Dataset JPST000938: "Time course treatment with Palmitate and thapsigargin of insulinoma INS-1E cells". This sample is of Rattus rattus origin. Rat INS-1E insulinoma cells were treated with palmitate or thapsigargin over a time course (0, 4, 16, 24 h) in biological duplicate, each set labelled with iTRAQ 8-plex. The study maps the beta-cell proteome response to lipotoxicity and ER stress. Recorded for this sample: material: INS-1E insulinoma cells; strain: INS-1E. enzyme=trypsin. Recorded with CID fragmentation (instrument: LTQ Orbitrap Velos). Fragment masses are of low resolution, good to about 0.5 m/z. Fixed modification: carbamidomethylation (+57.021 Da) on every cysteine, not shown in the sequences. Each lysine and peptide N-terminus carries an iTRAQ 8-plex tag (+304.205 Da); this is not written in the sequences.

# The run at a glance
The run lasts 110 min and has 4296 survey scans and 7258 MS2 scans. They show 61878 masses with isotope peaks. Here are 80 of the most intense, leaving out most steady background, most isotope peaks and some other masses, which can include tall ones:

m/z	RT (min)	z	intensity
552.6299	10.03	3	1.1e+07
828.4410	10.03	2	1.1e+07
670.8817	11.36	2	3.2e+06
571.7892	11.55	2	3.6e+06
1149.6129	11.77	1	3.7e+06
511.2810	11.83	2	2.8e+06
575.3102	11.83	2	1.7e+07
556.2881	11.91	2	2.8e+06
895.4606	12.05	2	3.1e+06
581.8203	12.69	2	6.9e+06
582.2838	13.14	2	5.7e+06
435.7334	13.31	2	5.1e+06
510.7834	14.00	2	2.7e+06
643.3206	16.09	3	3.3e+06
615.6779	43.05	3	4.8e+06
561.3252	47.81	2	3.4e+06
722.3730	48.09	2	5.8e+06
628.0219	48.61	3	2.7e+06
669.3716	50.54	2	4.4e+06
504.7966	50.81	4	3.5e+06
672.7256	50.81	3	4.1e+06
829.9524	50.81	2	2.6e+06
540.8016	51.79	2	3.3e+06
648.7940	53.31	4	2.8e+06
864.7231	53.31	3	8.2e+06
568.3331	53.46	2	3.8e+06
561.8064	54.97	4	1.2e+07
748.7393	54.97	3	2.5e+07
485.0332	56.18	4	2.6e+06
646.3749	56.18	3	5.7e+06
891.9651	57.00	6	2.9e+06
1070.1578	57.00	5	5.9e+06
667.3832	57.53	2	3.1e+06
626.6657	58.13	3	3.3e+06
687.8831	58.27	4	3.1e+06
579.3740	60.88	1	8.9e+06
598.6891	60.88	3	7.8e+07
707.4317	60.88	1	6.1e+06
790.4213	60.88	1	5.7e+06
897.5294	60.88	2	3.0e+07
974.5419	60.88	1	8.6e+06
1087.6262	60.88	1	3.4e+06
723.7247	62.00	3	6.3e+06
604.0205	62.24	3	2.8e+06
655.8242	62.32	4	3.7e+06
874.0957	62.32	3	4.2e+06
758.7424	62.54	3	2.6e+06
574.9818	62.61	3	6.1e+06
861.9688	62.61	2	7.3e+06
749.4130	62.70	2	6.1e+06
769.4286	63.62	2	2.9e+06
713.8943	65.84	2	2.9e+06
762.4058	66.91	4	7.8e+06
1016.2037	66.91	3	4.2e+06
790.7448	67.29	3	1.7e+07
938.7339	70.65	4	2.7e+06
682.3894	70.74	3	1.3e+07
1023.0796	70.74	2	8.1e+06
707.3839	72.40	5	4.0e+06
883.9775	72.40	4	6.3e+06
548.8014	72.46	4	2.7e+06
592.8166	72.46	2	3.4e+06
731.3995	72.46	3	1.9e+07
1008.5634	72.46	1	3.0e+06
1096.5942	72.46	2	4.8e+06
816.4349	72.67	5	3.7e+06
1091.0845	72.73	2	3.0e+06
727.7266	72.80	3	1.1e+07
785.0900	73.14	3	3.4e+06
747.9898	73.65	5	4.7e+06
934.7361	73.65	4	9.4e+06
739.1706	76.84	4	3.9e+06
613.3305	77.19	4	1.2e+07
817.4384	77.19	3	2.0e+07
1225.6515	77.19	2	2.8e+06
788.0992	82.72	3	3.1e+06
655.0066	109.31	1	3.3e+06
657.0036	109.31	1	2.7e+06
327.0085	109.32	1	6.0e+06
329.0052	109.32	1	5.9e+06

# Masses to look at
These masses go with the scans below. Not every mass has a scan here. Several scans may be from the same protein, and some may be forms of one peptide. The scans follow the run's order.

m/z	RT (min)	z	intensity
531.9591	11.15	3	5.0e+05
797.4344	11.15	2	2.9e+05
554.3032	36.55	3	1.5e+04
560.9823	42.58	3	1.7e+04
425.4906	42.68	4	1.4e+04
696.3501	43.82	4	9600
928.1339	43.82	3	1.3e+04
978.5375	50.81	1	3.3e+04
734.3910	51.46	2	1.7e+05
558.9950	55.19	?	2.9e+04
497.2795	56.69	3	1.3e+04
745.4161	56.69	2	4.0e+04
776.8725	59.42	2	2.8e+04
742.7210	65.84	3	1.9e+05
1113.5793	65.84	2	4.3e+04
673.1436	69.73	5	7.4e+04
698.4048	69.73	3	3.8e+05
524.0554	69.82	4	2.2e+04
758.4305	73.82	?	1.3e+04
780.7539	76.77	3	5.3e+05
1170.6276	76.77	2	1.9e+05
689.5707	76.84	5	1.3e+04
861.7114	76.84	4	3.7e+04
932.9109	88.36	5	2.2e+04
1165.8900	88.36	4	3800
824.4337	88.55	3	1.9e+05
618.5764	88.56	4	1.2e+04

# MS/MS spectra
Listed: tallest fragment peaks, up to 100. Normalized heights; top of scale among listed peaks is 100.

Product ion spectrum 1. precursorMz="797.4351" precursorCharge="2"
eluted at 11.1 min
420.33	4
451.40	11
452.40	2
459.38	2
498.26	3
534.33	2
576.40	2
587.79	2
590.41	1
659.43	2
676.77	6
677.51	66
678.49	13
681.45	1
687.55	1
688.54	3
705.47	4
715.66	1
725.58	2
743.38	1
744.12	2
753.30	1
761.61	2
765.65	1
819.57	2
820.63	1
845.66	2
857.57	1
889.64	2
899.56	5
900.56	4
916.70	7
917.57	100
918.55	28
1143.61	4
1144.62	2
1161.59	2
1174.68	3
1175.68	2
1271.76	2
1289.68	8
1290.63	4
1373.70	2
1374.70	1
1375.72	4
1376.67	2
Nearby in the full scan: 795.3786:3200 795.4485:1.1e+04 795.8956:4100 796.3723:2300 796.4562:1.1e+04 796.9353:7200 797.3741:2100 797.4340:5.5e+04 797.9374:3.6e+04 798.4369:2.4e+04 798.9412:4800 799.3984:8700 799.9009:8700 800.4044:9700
Peak annotations: y1 +K 451.40 | y7 1174.68 | b1 +D 420.33 | b2 +R 576.40 | b3 +E 705.47 | b5 +PD 917.57 | b7 +PE 1143.61 | b3-NH3 688.54 | b5-H2O 899.56 | y3 or a3 677.51 | y1 iso1 452.40 | b5 iso1 918.55 | b7 iso1 1144.62 | y7 iso1 1175.68
Peptide call: DREPDPEK 95%

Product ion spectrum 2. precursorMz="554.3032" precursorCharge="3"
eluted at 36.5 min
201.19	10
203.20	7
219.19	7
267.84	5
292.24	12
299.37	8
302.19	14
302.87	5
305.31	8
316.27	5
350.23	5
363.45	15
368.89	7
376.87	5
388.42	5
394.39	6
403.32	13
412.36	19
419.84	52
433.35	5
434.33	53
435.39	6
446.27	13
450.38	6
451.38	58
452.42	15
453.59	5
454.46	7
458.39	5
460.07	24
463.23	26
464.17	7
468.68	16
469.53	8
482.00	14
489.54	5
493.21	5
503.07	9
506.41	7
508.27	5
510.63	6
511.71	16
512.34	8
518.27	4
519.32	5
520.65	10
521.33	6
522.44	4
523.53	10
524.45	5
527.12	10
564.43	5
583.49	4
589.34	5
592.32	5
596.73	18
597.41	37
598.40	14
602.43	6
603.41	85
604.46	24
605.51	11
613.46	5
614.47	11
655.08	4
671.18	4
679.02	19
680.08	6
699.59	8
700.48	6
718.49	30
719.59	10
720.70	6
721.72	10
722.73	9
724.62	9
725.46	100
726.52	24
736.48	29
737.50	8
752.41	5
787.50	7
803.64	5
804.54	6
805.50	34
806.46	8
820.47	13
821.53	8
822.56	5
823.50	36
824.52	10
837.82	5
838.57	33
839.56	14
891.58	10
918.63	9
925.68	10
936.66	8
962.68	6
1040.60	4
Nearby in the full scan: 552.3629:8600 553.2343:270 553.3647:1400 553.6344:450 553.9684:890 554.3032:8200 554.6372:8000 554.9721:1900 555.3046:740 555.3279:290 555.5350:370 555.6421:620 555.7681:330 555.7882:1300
Peak annotations: y1 +K 451.38 | y4 +DST(-18.01) 736.48 | y4(2+) 368.89 | y5 +S 823.50 | y5(2+) 412.36 | y6 +L 936.66 | y6(2+) 468.68 | y8(2+) +YQ 614.47 | b1 +E 434.33 | b2 +Y 597.41 | b3 +Q 725.46 | b4 +L 838.57 | b4(2+) 419.84 | b5 +S 925.68 | b5(2+) 463.23 | b6 +D 1040.60 | y1-H2O 433.35 | y3-H2O 603.41 | y5-H2O(2+) 403.32 | y6-H2O 918.63 | b4-H2O 820.47 | b1 iso1 435.39 | y1 iso1 452.42 | b2 iso1 598.40 | b3 iso1 726.52 | y4 iso1 737.50 | y5 iso1 824.52 | b4 iso1 839.56
Peptide call: EYQLSDST(-18.01)K 75% / EYQLSDS(-18.01)TK 10%

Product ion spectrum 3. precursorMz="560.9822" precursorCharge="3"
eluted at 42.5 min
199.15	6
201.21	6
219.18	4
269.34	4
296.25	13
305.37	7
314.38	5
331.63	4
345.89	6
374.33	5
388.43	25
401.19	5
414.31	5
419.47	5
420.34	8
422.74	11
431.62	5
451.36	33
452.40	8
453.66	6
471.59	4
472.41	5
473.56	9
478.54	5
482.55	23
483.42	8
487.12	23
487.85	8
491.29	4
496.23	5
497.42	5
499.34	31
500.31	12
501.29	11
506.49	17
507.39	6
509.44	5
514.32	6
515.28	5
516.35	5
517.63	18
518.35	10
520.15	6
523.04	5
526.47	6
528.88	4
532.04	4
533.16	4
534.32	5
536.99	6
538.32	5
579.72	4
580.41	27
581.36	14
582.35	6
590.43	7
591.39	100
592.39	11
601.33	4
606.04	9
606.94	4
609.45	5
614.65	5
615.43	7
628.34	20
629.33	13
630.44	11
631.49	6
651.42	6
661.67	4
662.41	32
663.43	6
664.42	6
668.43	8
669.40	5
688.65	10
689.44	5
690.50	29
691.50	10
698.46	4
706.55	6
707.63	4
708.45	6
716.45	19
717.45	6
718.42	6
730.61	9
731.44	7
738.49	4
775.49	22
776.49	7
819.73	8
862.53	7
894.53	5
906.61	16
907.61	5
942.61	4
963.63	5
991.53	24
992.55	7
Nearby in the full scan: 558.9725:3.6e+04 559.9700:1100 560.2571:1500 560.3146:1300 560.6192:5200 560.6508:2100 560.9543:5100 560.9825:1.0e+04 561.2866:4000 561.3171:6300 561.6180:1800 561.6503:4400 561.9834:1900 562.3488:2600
Peak annotations: no ion series assigned
Peptide call: no peptide assigned

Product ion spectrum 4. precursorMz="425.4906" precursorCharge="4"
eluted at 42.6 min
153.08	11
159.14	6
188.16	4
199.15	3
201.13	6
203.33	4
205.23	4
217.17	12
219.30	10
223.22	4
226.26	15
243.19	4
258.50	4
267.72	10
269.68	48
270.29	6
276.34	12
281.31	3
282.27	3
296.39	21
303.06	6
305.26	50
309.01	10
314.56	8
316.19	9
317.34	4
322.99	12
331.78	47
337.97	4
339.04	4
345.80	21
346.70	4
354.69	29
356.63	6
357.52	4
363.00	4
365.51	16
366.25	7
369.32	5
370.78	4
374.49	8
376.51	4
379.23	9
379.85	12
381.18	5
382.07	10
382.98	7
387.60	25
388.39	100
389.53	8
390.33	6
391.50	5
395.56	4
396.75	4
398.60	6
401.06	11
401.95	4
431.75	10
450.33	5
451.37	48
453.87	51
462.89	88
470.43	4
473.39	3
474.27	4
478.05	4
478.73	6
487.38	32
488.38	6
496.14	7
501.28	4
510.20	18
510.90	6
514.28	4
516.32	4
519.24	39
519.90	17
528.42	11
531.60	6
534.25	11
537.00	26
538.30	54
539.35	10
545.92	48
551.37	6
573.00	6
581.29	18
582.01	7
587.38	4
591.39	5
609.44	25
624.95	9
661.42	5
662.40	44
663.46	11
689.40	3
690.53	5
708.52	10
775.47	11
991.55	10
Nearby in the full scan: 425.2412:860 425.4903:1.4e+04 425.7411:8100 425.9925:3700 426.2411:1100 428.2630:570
Peak annotations: y1 +K 451.37 | y1(2+) 226.26 | y2 +S 538.30 | y2(2+) 269.68 | y3 +A 609.44 | y3(2+) 305.26 | y4 +V 708.52 | y6(2+) +SE 462.89 | y7(2+) +L 519.24 | b2 +DN 534.25 | b3 +Q 662.40 | b4 +L 775.47 | b5(2+) +S 431.75 | b6 +E 991.55 | b7(2+) +V 545.92 | b8(2+) +A 581.29 | b9(2+) +S 624.95 | y3-H2O 591.39 | y4-H2O 690.53 | b2-H2O 516.32 | b6-H2O(2+) 487.38 | b7-H2O(2+) 537.00 | y2 iso1 539.35 | b3 iso1 663.46
Peptide call: DNQLSEVASK 99%

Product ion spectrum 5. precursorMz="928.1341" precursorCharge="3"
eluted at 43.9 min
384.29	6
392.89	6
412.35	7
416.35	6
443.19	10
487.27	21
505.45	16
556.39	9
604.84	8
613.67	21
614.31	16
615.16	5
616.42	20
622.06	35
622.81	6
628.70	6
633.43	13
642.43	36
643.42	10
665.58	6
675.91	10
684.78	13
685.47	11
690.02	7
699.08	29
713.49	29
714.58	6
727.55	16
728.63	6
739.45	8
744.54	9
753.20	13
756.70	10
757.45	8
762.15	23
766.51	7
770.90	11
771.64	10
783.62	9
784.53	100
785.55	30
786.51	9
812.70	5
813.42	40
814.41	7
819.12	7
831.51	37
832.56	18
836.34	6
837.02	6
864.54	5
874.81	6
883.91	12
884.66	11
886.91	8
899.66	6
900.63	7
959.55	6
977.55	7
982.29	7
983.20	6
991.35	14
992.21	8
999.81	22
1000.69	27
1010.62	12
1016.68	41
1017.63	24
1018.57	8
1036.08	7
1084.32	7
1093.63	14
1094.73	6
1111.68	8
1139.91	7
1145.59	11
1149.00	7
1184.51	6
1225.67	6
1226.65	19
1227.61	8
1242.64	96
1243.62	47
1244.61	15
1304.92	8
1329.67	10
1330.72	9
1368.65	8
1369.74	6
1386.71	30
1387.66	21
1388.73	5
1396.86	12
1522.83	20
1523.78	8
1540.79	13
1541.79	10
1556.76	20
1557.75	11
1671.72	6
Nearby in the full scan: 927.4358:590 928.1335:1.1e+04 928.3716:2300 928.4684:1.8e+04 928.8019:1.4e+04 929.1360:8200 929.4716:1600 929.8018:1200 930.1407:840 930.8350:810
Peak annotations: y3 +QLR 416.35 | y4 +A 487.27 | y5 +E 616.42 | y6 +Q 744.54 | y7 +S 831.51 | y8 +Q 959.55 | y9 +G 1016.68 | y10 +E 1145.59 | y11 +P 1242.64 | y11(2+) 622.06 | y12 +S 1329.67 | y12(2+) 665.58 | y13 +G 1386.71 | y15 +GI 1556.76 | y16 +N(+0.98) 1671.72 | y17(2+) +T 886.91 | b2 +TV 505.45 | b3 +H 642.43 | b4 +A 713.49 | b5 +A 784.53 | b5(2+) 392.89 | b7 +PE 1010.62 | b8 +T 1111.68 | b8(2+) 556.39 | b9 +N(+0.98) 1226.65 | b11 +GI 1396.86 | b11(2+) 699.08 | b12(2+) +G 727.55 | b13 +S 1540.79 | b13(2+) 770.90 | b15(2+) +PE 883.91 | b19(2+) 1084.32 | b23(2+) 1304.92 | y7-H2O 813.42 | y11-NH3 1225.67 | b5-H2O 766.51 | b8-H2O 1093.63 | b13-H2O 1522.83 | b13-H2O(2+) 762.15 | a4 or y13-NH3(2+) 685.47 | b3 iso1 643.42 | b4 iso1 714.58 | b5 iso1 785.55 | y7 iso1 832.56 | y9 iso1 1017.63 | b8-H2O iso1 1094.73 | b9 iso1 1227.61 | y11 iso1 1243.62 | y12 iso1 1330.72 | y13 iso1 1387.66 | b13-H2O iso1 1523.78 | b13 iso1 1541.79 | y15 iso1 1557.75
Peptide call: TVHAAPETN(+0.98)GIGSPEGQSQEAQLR 98%

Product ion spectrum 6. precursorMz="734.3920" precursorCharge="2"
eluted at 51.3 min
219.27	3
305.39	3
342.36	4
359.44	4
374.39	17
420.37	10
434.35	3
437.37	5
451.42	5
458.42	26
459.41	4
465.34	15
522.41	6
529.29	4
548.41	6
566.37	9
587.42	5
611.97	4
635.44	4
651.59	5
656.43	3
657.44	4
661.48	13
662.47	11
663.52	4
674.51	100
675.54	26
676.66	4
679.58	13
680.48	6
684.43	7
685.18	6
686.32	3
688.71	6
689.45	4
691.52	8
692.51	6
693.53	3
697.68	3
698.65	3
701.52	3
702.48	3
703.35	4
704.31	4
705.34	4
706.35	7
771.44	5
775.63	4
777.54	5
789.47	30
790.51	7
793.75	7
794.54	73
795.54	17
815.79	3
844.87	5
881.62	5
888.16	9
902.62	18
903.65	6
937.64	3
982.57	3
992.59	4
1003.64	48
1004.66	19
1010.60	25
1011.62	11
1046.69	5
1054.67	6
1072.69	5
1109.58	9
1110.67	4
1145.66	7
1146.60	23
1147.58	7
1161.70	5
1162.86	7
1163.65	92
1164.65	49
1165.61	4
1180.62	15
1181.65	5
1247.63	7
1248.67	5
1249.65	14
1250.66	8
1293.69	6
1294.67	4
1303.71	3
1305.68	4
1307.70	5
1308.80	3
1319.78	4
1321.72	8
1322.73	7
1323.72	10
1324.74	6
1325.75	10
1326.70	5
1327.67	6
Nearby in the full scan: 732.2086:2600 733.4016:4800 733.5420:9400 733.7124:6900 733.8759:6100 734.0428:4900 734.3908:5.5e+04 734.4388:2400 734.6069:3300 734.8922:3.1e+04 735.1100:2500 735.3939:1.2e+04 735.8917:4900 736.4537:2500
Peak annotations: y3 +ALR 359.44 | y4 +V 458.42 | y5 +E 587.42 | y6 +S 674.51 | y7 +D 789.47 | y8 +L 902.62 | y9 +T 1003.64 | b1 +C 465.34 | b2 +T 566.37 | b3 +L 679.58 | b4 +D 794.54 | b5 +S 881.62 | b6 +E 1010.60 | b7 +V 1109.58 | b8 +A 1180.62 | b9 +L 1293.69 | y3-NH3 342.36 | y6-H2O 656.43 | y6-NH3 657.44 | y7-H2O 771.44 | b2-H2O 548.41 | b3-H2O 661.48 | b6-H2O 992.59 | a1 437.37 | a6 982.57 | y4 iso1 459.41 | y6 iso1 675.54 | b3 iso1 680.48 | y7 iso1 790.51 | b4 iso1 795.54 | y8 iso1 903.65 | y9 iso1 1004.66 | b6 iso1 1011.62 | b7 iso1 1110.67 | b8 iso1 1181.65 | b9 iso1 1294.67
Peptide call: CTLDSEVALR 99%

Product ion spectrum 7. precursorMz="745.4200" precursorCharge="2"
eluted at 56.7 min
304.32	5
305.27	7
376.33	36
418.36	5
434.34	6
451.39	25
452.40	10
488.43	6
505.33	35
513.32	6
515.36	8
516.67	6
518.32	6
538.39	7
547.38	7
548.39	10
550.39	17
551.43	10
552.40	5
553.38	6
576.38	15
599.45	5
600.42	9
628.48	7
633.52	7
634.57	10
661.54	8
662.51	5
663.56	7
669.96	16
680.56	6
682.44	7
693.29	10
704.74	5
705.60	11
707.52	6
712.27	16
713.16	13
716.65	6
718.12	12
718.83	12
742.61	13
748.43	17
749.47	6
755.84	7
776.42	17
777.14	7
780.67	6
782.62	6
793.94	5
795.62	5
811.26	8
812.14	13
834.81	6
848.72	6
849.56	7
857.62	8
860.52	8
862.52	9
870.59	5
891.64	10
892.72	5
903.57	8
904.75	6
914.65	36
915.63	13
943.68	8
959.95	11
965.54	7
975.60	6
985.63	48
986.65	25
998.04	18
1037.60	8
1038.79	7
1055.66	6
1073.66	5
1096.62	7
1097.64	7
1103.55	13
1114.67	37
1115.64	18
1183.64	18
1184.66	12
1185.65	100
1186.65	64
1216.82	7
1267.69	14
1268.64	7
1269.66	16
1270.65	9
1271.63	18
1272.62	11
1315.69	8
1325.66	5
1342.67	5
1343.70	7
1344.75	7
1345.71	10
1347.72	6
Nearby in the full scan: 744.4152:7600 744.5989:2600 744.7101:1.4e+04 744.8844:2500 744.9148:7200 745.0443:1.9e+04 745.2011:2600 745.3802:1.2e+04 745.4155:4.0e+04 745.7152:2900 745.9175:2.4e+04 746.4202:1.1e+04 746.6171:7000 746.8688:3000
Peak annotations: y5 515.36 | y6 +L 628.48 | y7 +N 742.61 | y8 +D 857.62 | y9 +G 914.65 | y10 +A 985.63 | y11 +E 1114.67 | b1 +A 376.33 | b2 +E 505.33 | b3 +A 576.38 | b4 +G 633.52 | b5 +D 748.43 | b6 +N 862.52 | b7 +L 975.60 | b9 +GA 1103.55 | b10 +L 1216.82 | b11 +V 1315.69 | y11-H2O 1096.62 | a3 548.39 | b5 iso1 749.47 | y9 iso1 915.63 | y10 iso1 986.65 | y11 iso1 1115.64
Peptide call: AEAGDNLGALVR 90%

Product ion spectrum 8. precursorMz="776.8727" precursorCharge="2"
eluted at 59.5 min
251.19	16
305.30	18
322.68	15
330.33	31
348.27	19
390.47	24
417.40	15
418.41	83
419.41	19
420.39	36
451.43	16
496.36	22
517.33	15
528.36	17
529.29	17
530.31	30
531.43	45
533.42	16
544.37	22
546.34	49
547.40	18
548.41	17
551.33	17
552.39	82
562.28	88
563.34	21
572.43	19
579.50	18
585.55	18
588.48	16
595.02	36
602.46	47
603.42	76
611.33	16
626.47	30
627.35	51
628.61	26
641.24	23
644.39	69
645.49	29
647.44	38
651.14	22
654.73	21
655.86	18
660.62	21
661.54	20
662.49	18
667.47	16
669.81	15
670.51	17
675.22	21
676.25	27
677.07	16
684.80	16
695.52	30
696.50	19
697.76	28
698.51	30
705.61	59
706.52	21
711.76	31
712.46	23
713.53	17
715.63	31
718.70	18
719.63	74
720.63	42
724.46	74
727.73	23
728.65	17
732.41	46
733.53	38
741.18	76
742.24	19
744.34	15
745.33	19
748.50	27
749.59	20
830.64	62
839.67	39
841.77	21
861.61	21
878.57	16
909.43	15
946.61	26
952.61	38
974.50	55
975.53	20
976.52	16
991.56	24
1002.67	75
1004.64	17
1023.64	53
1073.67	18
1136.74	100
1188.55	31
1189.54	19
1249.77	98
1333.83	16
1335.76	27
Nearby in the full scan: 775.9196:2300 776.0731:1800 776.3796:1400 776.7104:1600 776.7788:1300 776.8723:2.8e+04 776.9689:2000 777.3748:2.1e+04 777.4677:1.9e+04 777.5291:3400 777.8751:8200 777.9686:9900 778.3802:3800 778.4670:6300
Peak annotations: no ion series assigned
Peptide call: unknown

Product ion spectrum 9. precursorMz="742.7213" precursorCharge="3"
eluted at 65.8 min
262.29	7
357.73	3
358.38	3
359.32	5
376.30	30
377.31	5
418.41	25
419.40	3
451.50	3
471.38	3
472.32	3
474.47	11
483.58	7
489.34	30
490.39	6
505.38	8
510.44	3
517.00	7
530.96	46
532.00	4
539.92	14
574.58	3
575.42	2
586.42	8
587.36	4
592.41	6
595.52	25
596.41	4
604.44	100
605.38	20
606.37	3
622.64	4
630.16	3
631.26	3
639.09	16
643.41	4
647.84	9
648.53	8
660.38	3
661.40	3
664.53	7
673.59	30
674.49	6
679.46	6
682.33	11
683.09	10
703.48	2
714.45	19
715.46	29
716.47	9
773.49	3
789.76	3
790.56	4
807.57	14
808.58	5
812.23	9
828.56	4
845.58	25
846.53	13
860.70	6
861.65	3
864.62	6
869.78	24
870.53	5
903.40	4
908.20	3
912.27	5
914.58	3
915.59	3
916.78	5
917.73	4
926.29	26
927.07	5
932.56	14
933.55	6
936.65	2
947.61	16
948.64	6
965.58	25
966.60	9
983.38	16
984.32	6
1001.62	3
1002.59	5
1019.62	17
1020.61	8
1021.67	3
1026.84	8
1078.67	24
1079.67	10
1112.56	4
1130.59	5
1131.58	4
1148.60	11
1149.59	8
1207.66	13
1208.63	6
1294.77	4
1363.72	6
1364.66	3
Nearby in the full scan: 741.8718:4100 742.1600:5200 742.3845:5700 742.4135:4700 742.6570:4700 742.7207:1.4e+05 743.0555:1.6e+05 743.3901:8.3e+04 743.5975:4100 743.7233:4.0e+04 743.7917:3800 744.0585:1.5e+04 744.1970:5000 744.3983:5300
Peak annotations: y2 +SR 262.29 | y3 +N 376.30 | y4 +I 489.34 | y5 +D 604.44 | y7 +LQ 845.58 | y8 +S 932.56 | y9 +S 1019.62 | y9(2+) 510.44 | y10 +E 1148.60 | b1 +L 418.41 | b2 +S 505.38 | b3 +S 592.41 | b4 +S 679.46 | b5 +Q 807.57 | b6 +G 864.62 | b7 +T 965.58 | b8 +I 1078.67 | b8(2+) 539.92 | b9 +E 1207.66 | b10 +S 1294.77 | b10(2+) 647.84 | b13(2+) +SLQ 812.23 | b14(2+) +D 869.78 | b15(2+) +I 926.29 | b16(2+) +N 983.38 | b17(2+) +S 1026.84 | y4-H2O 471.38 | y4-NH3 472.32 | y5-H2O 586.42 | y6-H2O 714.45 | y6-NH3 715.46 | y7-NH3 828.56 | y8-H2O 914.58 | y8-NH3 915.59 | y9-H2O 1001.62 | b5-NH3 790.56 | b7-H2O 947.61 | b9-H2O(2+) 595.52 | b10-H2O(2+) 639.09 | y12(2+) or b11-H2O(2+) 682.33 | y3 iso1 377.31 | b1 iso1 419.40 | y4 iso1 490.39 | y5 iso1 605.38 | y6-NH3 iso1 716.47 | b5 iso1 808.58 | y8 iso1 933.55 | b7 iso1 966.60 | y9 iso1 1020.61 | b8 iso1 1079.67 | y10 iso1 1149.59 | b9 iso1 1208.63
Peptide call: LSSSQGTIESSLQDINSR 99%

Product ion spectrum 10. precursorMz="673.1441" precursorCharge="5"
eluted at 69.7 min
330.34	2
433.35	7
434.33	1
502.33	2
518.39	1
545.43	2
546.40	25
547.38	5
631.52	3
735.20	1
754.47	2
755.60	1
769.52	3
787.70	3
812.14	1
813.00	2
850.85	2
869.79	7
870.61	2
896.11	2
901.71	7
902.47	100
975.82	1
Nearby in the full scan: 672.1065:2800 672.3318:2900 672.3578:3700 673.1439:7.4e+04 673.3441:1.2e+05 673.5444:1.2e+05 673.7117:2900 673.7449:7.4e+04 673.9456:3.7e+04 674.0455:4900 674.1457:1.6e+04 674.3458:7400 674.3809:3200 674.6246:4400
Peak annotations: y6 754.47 | y13(2+) 787.70 | y22(3+) 869.79 | b1 +Q 433.35 | b2 +L 546.40 | a3 631.52 | b1 iso1 434.33 | b2 iso1 547.38 | y6 iso1 755.60
Peptide call: QLIPGDEFALREDGLFCRADHDVVER 90%

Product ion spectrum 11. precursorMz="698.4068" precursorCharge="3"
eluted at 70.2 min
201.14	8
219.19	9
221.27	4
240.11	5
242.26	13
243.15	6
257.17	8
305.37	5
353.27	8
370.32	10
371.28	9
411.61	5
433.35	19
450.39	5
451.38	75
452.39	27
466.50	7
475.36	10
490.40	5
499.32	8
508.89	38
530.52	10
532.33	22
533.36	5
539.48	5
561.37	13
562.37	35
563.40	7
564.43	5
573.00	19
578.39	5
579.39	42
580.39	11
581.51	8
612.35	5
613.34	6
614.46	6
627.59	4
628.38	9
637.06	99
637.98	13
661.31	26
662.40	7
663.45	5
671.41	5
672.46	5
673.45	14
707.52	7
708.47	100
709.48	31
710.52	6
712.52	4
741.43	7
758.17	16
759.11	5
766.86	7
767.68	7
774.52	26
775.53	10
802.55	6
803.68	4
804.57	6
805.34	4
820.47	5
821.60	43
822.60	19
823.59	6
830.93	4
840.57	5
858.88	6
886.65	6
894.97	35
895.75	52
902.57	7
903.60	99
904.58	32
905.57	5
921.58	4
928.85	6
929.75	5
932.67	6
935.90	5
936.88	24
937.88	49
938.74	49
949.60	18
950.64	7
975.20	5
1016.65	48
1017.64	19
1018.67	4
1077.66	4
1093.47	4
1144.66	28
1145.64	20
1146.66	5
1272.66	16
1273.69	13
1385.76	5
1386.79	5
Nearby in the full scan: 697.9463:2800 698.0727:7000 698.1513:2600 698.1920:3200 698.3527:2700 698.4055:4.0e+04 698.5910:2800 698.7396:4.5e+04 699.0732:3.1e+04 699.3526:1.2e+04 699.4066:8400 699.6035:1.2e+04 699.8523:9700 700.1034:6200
Peak annotations: y1 +K 451.38 | y2 +Q 579.39 | y3 +E 708.47 | y4 +I 821.60 | y5 +Q 949.60 | y5(2+) 475.36 | y6 +Q 1077.66 | y6(2+) 539.48 | y11(2+) 830.93 | b1 +Q 433.35 | b2 +V 532.33 | b3 +E 661.31 | b4 +L 774.52 | b5 +E 903.60 | b6 +L 1016.65 | b6(2+) 508.89 | b7 +Q 1144.66 | b7(2+) 573.00 | b8 +Q 1272.66 | b8(2+) 637.06 | b9 +I 1385.76 | b10(2+) +E 758.17 | y2-H2O 561.37 | y2-NH3 562.37 | y4-NH3 804.57 | y6-H2O(2+) 530.52 | y1 iso1 452.39 | b2 iso1 533.36 | y2-NH3 iso1 563.40 | y2 iso1 580.39 | b3 iso1 662.40 | y3 iso1 709.48 | b4 iso1 775.53 | y4 iso1 822.60 | b5 iso1 904.58 | y5 iso1 950.64 | b6 iso1 1017.64 | b7 iso1 1145.64 | b8 iso1 1273.69 | b9 iso1 1386.79
Peptide call: QVELELQQIEQK 99%

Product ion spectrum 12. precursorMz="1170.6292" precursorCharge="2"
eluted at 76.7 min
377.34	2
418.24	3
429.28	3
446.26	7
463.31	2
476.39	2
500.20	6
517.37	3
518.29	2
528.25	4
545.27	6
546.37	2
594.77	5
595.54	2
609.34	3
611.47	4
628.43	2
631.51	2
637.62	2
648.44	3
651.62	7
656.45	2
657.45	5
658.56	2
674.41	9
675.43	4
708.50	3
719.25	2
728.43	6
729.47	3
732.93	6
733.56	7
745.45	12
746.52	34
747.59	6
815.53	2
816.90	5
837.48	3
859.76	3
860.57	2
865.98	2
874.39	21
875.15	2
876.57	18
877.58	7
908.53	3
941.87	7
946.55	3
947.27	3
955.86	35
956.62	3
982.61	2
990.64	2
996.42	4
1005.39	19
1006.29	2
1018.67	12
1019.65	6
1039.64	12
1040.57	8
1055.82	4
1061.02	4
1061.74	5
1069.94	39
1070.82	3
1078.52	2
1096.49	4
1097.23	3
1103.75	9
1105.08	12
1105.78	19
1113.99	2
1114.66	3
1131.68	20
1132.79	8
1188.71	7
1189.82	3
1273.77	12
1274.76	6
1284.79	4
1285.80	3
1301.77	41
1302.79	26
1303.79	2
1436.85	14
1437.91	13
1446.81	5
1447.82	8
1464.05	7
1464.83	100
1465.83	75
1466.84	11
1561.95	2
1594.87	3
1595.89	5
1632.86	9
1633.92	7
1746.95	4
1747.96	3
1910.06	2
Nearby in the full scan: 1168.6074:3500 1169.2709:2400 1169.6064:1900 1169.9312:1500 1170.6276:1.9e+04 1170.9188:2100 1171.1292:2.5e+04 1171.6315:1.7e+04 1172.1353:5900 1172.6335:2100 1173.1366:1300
Peak annotations: y6 708.50 | y8 +PA 876.57 | y9 +Y 1039.64 | y15 1594.87 | b3 +GRL 631.51 | b4 +D 746.52 | b7 +SGQ 1018.67 | b8 +L 1131.68 | b9 +G 1188.71 | b10 +L 1301.77 | b11 +Y 1464.83 | b12 +P 1561.95 | b13 +A 1632.86 | b14 +N 1746.95 | b15 +Y 1910.06 | b15(2+) 955.86 | b16(2+) +V 1005.39 | b17(2+) +E 1069.94 | b18(2+) +A 1105.08 | b4-H2O 728.43 | b5-H2O 815.53 | b8-NH3 1114.66 | b10-NH3 1284.79 | b11-H2O 1446.81 | b11-NH3 1447.82 | a7 990.64 | a8 1103.75 | a10 1273.77 | a11 1436.85 | b4 iso1 747.59 | y8 iso1 877.58 | b7 iso1 1019.65 | y9 iso1 1040.57 | b8 iso1 1132.79 | b9 iso1 1189.82 | b10-NH3 iso1 1285.80 | b10 iso1 1302.79 | b11 iso1 1465.83 | b13 iso1 1633.92 | b14 iso1 1747.96
Peptide call: GRLDSGQLGLYPANYVEAI 99%

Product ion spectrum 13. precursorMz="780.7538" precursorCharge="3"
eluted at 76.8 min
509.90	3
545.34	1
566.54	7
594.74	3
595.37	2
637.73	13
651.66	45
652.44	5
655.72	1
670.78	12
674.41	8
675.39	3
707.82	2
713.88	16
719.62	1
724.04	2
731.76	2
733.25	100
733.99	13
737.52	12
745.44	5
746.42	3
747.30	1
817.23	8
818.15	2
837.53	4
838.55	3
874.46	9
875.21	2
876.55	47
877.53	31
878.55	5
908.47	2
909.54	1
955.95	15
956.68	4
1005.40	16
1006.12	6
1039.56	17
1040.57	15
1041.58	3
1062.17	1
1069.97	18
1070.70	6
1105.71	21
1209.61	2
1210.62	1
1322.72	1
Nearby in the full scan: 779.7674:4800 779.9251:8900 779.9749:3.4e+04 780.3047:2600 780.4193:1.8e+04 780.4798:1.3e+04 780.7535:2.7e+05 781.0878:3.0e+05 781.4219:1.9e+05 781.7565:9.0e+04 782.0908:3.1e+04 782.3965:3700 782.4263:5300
The same neutral mass as scan 12, in a different charge state and at about the same time. Shared peaks include that scan's b15(2+), b16(2+), b17(2+), y8 and y9.
Peak annotations: y8 876.55 | y9 +Y 1039.56 | y11 +GL 1209.61 | y12 +L 1322.72 | b7(2+) 509.90 | b8(2+) +L 566.54 | b9(2+) +G 594.74 | b10(2+) +L 651.66 | b11(2+) +Y 733.25 | b13(2+) +PA 817.23 | b14(2+) +N 874.46 | b15(2+) +Y 955.95 | b16(2+) +V 1005.40 | b17(2+) +E 1069.97 | y14-H2O(2+) 745.44 | y8 iso1 877.53 | y11 iso1 1210.62
Peptide call: GRLDSGQLGLYPANYVEAI 99%

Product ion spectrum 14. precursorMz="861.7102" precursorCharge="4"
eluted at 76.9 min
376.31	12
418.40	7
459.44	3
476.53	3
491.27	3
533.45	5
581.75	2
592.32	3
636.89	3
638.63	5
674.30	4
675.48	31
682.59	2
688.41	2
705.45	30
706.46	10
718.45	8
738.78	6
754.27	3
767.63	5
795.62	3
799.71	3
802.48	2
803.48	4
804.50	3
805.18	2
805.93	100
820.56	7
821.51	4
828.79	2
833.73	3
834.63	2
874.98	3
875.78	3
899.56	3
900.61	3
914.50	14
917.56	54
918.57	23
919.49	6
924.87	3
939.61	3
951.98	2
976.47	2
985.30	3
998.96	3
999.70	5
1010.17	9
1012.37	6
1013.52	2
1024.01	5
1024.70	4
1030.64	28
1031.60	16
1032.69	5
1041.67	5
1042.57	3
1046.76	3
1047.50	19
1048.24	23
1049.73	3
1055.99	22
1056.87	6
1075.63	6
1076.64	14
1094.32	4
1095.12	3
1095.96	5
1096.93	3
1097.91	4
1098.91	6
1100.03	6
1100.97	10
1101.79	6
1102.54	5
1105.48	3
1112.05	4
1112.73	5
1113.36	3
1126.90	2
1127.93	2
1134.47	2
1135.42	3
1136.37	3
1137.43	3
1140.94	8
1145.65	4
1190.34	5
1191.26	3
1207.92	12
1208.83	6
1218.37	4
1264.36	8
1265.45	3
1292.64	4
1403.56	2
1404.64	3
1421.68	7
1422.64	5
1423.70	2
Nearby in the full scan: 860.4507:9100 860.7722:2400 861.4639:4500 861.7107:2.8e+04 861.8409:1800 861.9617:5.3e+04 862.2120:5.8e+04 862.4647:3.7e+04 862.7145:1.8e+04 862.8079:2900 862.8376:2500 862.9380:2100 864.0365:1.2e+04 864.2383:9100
Peak annotations: y3 +NSR 376.31 | y4 +D 491.27 | y5 +T 592.32 | y6 +L 705.45 | y7 +D 820.56 | y8 +P 917.56 | y9 +I 1030.64 | y10 +D 1145.65 | y11 +F 1292.64 | y12 +E 1421.68 | b1 +L 418.40 | b3 +TY 682.59 | b4 +L 795.62 | b12(3+) 675.48 | b15(2+) +EFD 1207.92 | b15(3+) 805.93 | y6-NH3 688.41 | y7-H2O 802.48 | y7-NH3 803.48 | y8-H2O 899.56 | b22-H2O(3+) or b22-NH3(3+) 1055.99 | y6 iso1 706.46 | y7 iso1 821.51 | y8 iso1 918.57 | y9 iso1 1031.60 | y12 iso1 1422.64
Peptide call: LTYLRNPLAEKDEFDIPDLTDNSR 99%

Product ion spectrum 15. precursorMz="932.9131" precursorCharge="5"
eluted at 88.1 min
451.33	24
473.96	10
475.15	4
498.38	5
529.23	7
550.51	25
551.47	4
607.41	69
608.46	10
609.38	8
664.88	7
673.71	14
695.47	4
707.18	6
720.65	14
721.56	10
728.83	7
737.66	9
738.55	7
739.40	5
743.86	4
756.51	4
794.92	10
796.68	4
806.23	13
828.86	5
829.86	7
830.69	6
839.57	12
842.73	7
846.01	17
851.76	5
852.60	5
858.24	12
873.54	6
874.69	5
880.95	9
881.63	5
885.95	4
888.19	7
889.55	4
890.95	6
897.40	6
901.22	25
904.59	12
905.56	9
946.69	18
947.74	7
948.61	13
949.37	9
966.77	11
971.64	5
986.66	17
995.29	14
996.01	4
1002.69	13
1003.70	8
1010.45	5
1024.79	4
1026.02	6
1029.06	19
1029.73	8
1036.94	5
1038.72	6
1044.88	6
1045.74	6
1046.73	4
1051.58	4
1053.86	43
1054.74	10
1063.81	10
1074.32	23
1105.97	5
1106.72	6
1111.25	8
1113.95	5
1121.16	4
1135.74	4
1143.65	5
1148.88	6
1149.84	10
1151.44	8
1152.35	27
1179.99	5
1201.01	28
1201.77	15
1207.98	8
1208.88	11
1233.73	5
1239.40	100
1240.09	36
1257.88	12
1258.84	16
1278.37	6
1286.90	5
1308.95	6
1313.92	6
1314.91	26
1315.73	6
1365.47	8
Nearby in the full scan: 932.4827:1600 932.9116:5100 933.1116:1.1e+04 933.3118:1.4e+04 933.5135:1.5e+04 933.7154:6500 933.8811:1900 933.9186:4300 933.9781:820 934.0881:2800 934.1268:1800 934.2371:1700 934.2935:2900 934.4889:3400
Peak annotations: y1 +K 451.33 | y2 +V 550.51 | y3 +G 607.41 | y4 +L 720.65 | y6 +PE 946.69 | y6(2+) 473.96 | y9(2+) +QRD 673.71 | y17(2+) 1074.32 | b13(2+) 1053.86 | b28(3+) 1239.40 | y2 iso1 551.47 | y3 iso1 608.46 | y6 iso1 947.74
Peptide call: ELLTEFGYKGEETPVIVGSALCALEQRDPELGVK 99%

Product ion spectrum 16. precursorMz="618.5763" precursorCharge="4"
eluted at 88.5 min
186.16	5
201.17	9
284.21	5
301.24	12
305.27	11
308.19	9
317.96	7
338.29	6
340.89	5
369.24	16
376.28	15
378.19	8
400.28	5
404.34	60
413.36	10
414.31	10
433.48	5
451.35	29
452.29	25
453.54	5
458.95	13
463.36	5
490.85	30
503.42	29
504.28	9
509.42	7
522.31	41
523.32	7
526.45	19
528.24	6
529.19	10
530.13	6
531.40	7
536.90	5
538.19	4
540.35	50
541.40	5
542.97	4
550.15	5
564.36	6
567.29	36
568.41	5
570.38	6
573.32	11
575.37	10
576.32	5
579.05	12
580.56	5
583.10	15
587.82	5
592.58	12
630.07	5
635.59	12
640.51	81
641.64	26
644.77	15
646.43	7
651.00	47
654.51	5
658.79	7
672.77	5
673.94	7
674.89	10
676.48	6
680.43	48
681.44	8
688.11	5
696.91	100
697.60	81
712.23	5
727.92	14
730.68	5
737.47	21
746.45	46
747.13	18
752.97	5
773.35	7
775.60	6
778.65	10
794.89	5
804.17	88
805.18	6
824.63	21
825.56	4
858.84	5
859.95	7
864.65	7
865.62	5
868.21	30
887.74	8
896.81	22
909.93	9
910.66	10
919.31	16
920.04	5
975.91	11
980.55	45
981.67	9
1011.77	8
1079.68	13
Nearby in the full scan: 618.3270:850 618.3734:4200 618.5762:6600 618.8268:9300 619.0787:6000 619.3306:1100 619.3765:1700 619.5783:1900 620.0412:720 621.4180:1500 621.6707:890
Peak annotations: y2 +YR 338.29 | y3 +L 451.35 | y4 +A 522.31 | y9(2+) 509.42 | y10(2+) +F 583.10 | y11(2+) +D 640.51 | y12(2+) +I 696.91 | y13(2+) +V 746.45 | y14(2+) +D 804.17 | y15(2+) +Q 868.21 | y15(3+) 579.05 | y16(2+) +G 896.81 | b2 +FD 567.29 | b3 +L 680.43 | b4 +G 737.47 | b6 +QD 980.55 | b6(2+) 490.85 | b7 +V 1079.68 | b7(2+) 540.35 | b9(2+) +ID 654.51 | b10(2+) +F 727.92 | b11(2+) +T 778.65 | b14(2+) +GHS 919.31 | y8(2+) or y12-H2O(3+) 458.95 | y4 iso1 523.32 | b2 iso1 568.41 | b3 iso1 681.44 | b6 iso1 981.67
Peptide call: FDLGQDVIDFTGHSLALYR 99%

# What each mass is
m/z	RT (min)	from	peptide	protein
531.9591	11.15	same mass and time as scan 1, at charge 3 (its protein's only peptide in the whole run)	DREPDPEK	Syt13 (rests on one peptide)
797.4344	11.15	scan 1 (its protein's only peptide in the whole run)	DREPDPEK	Syt13 (rests on one peptide)
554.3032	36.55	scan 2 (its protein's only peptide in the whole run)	EYQLSDST(-18.01)K (site uncertain)	Gnaq (rests on one peptide)
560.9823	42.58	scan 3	unlabelled	-
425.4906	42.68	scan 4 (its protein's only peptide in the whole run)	DNQLSEVASK	Nolc1 (rests on one peptide)
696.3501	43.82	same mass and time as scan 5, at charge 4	TVHAAPETN(+0.98)GIGSPEGQSQEAQLR	Cdc42bpg
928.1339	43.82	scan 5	TVHAAPETN(+0.98)GIGSPEGQSQEAQLR	Cdc42bpg
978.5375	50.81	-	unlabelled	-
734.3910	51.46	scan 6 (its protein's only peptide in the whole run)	CTLDSEVALR	Oxnad1 (rests on one peptide)
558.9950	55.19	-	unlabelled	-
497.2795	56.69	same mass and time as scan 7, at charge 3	AEAGDNLGALVR	Tufm
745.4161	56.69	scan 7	AEAGDNLGALVR	Tufm
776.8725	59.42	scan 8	unlabelled	-
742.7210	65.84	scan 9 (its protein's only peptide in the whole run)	LSSSQGTIESSLQDINSR	Tbk1 (rests on one peptide)
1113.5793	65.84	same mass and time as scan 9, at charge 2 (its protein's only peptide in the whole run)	LSSSQGTIESSLQDINSR	Tbk1 (rests on one peptide)
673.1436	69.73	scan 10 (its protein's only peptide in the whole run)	QLIPGDEFALREDGLFCRADHDVVER	Isl1 (rests on one peptide)
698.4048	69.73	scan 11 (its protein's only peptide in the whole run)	QVELELQQIEQK	Vps52 (rests on one peptide)
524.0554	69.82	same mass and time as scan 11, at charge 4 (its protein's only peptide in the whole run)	QVELELQQIEQK	Vps52 (rests on one peptide)
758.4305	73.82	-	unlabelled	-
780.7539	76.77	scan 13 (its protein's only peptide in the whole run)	GRLDSGQLGLYPANYVEAI	Pacsin1 (rests on one peptide)
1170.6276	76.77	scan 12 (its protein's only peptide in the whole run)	GRLDSGQLGLYPANYVEAI	Pacsin1 (rests on one peptide)
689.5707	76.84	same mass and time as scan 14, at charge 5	LTYLRNPLAEKDEFDIPDLTDNSR	Cdc42bpg
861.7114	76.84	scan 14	LTYLRNPLAEKDEFDIPDLTDNSR	Cdc42bpg
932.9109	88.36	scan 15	ELLTEFGYKGEETPVIVGSALCALEQRDPELGVK	Tufm
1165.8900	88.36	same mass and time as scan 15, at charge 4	ELLTEFGYKGEETPVIVGSALCALEQRDPELGVK	Tufm
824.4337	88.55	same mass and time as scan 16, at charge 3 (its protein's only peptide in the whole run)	FDLGQDVIDFTGHSLALYR	Gdi2 (rests on one peptide)
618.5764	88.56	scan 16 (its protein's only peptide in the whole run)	FDLGQDVIDFTGHSLALYR	Gdi2 (rests on one peptide)

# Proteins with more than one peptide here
- Scans 5 and 14: 2 peptides of non-specific serine/threonine protein kinase (Cdc42bpg, D3Z837, Rattus norvegicus). These scans cover residues 592-615 and 1381-1404 of its 1557 residues.
- Scans 7 and 15: 2 peptides of Elongation factor Tu, mitochondrial (Tufm, P85834, Rattus norvegicus). These scans cover residues 201-234 and 316-327 of its 452 residues.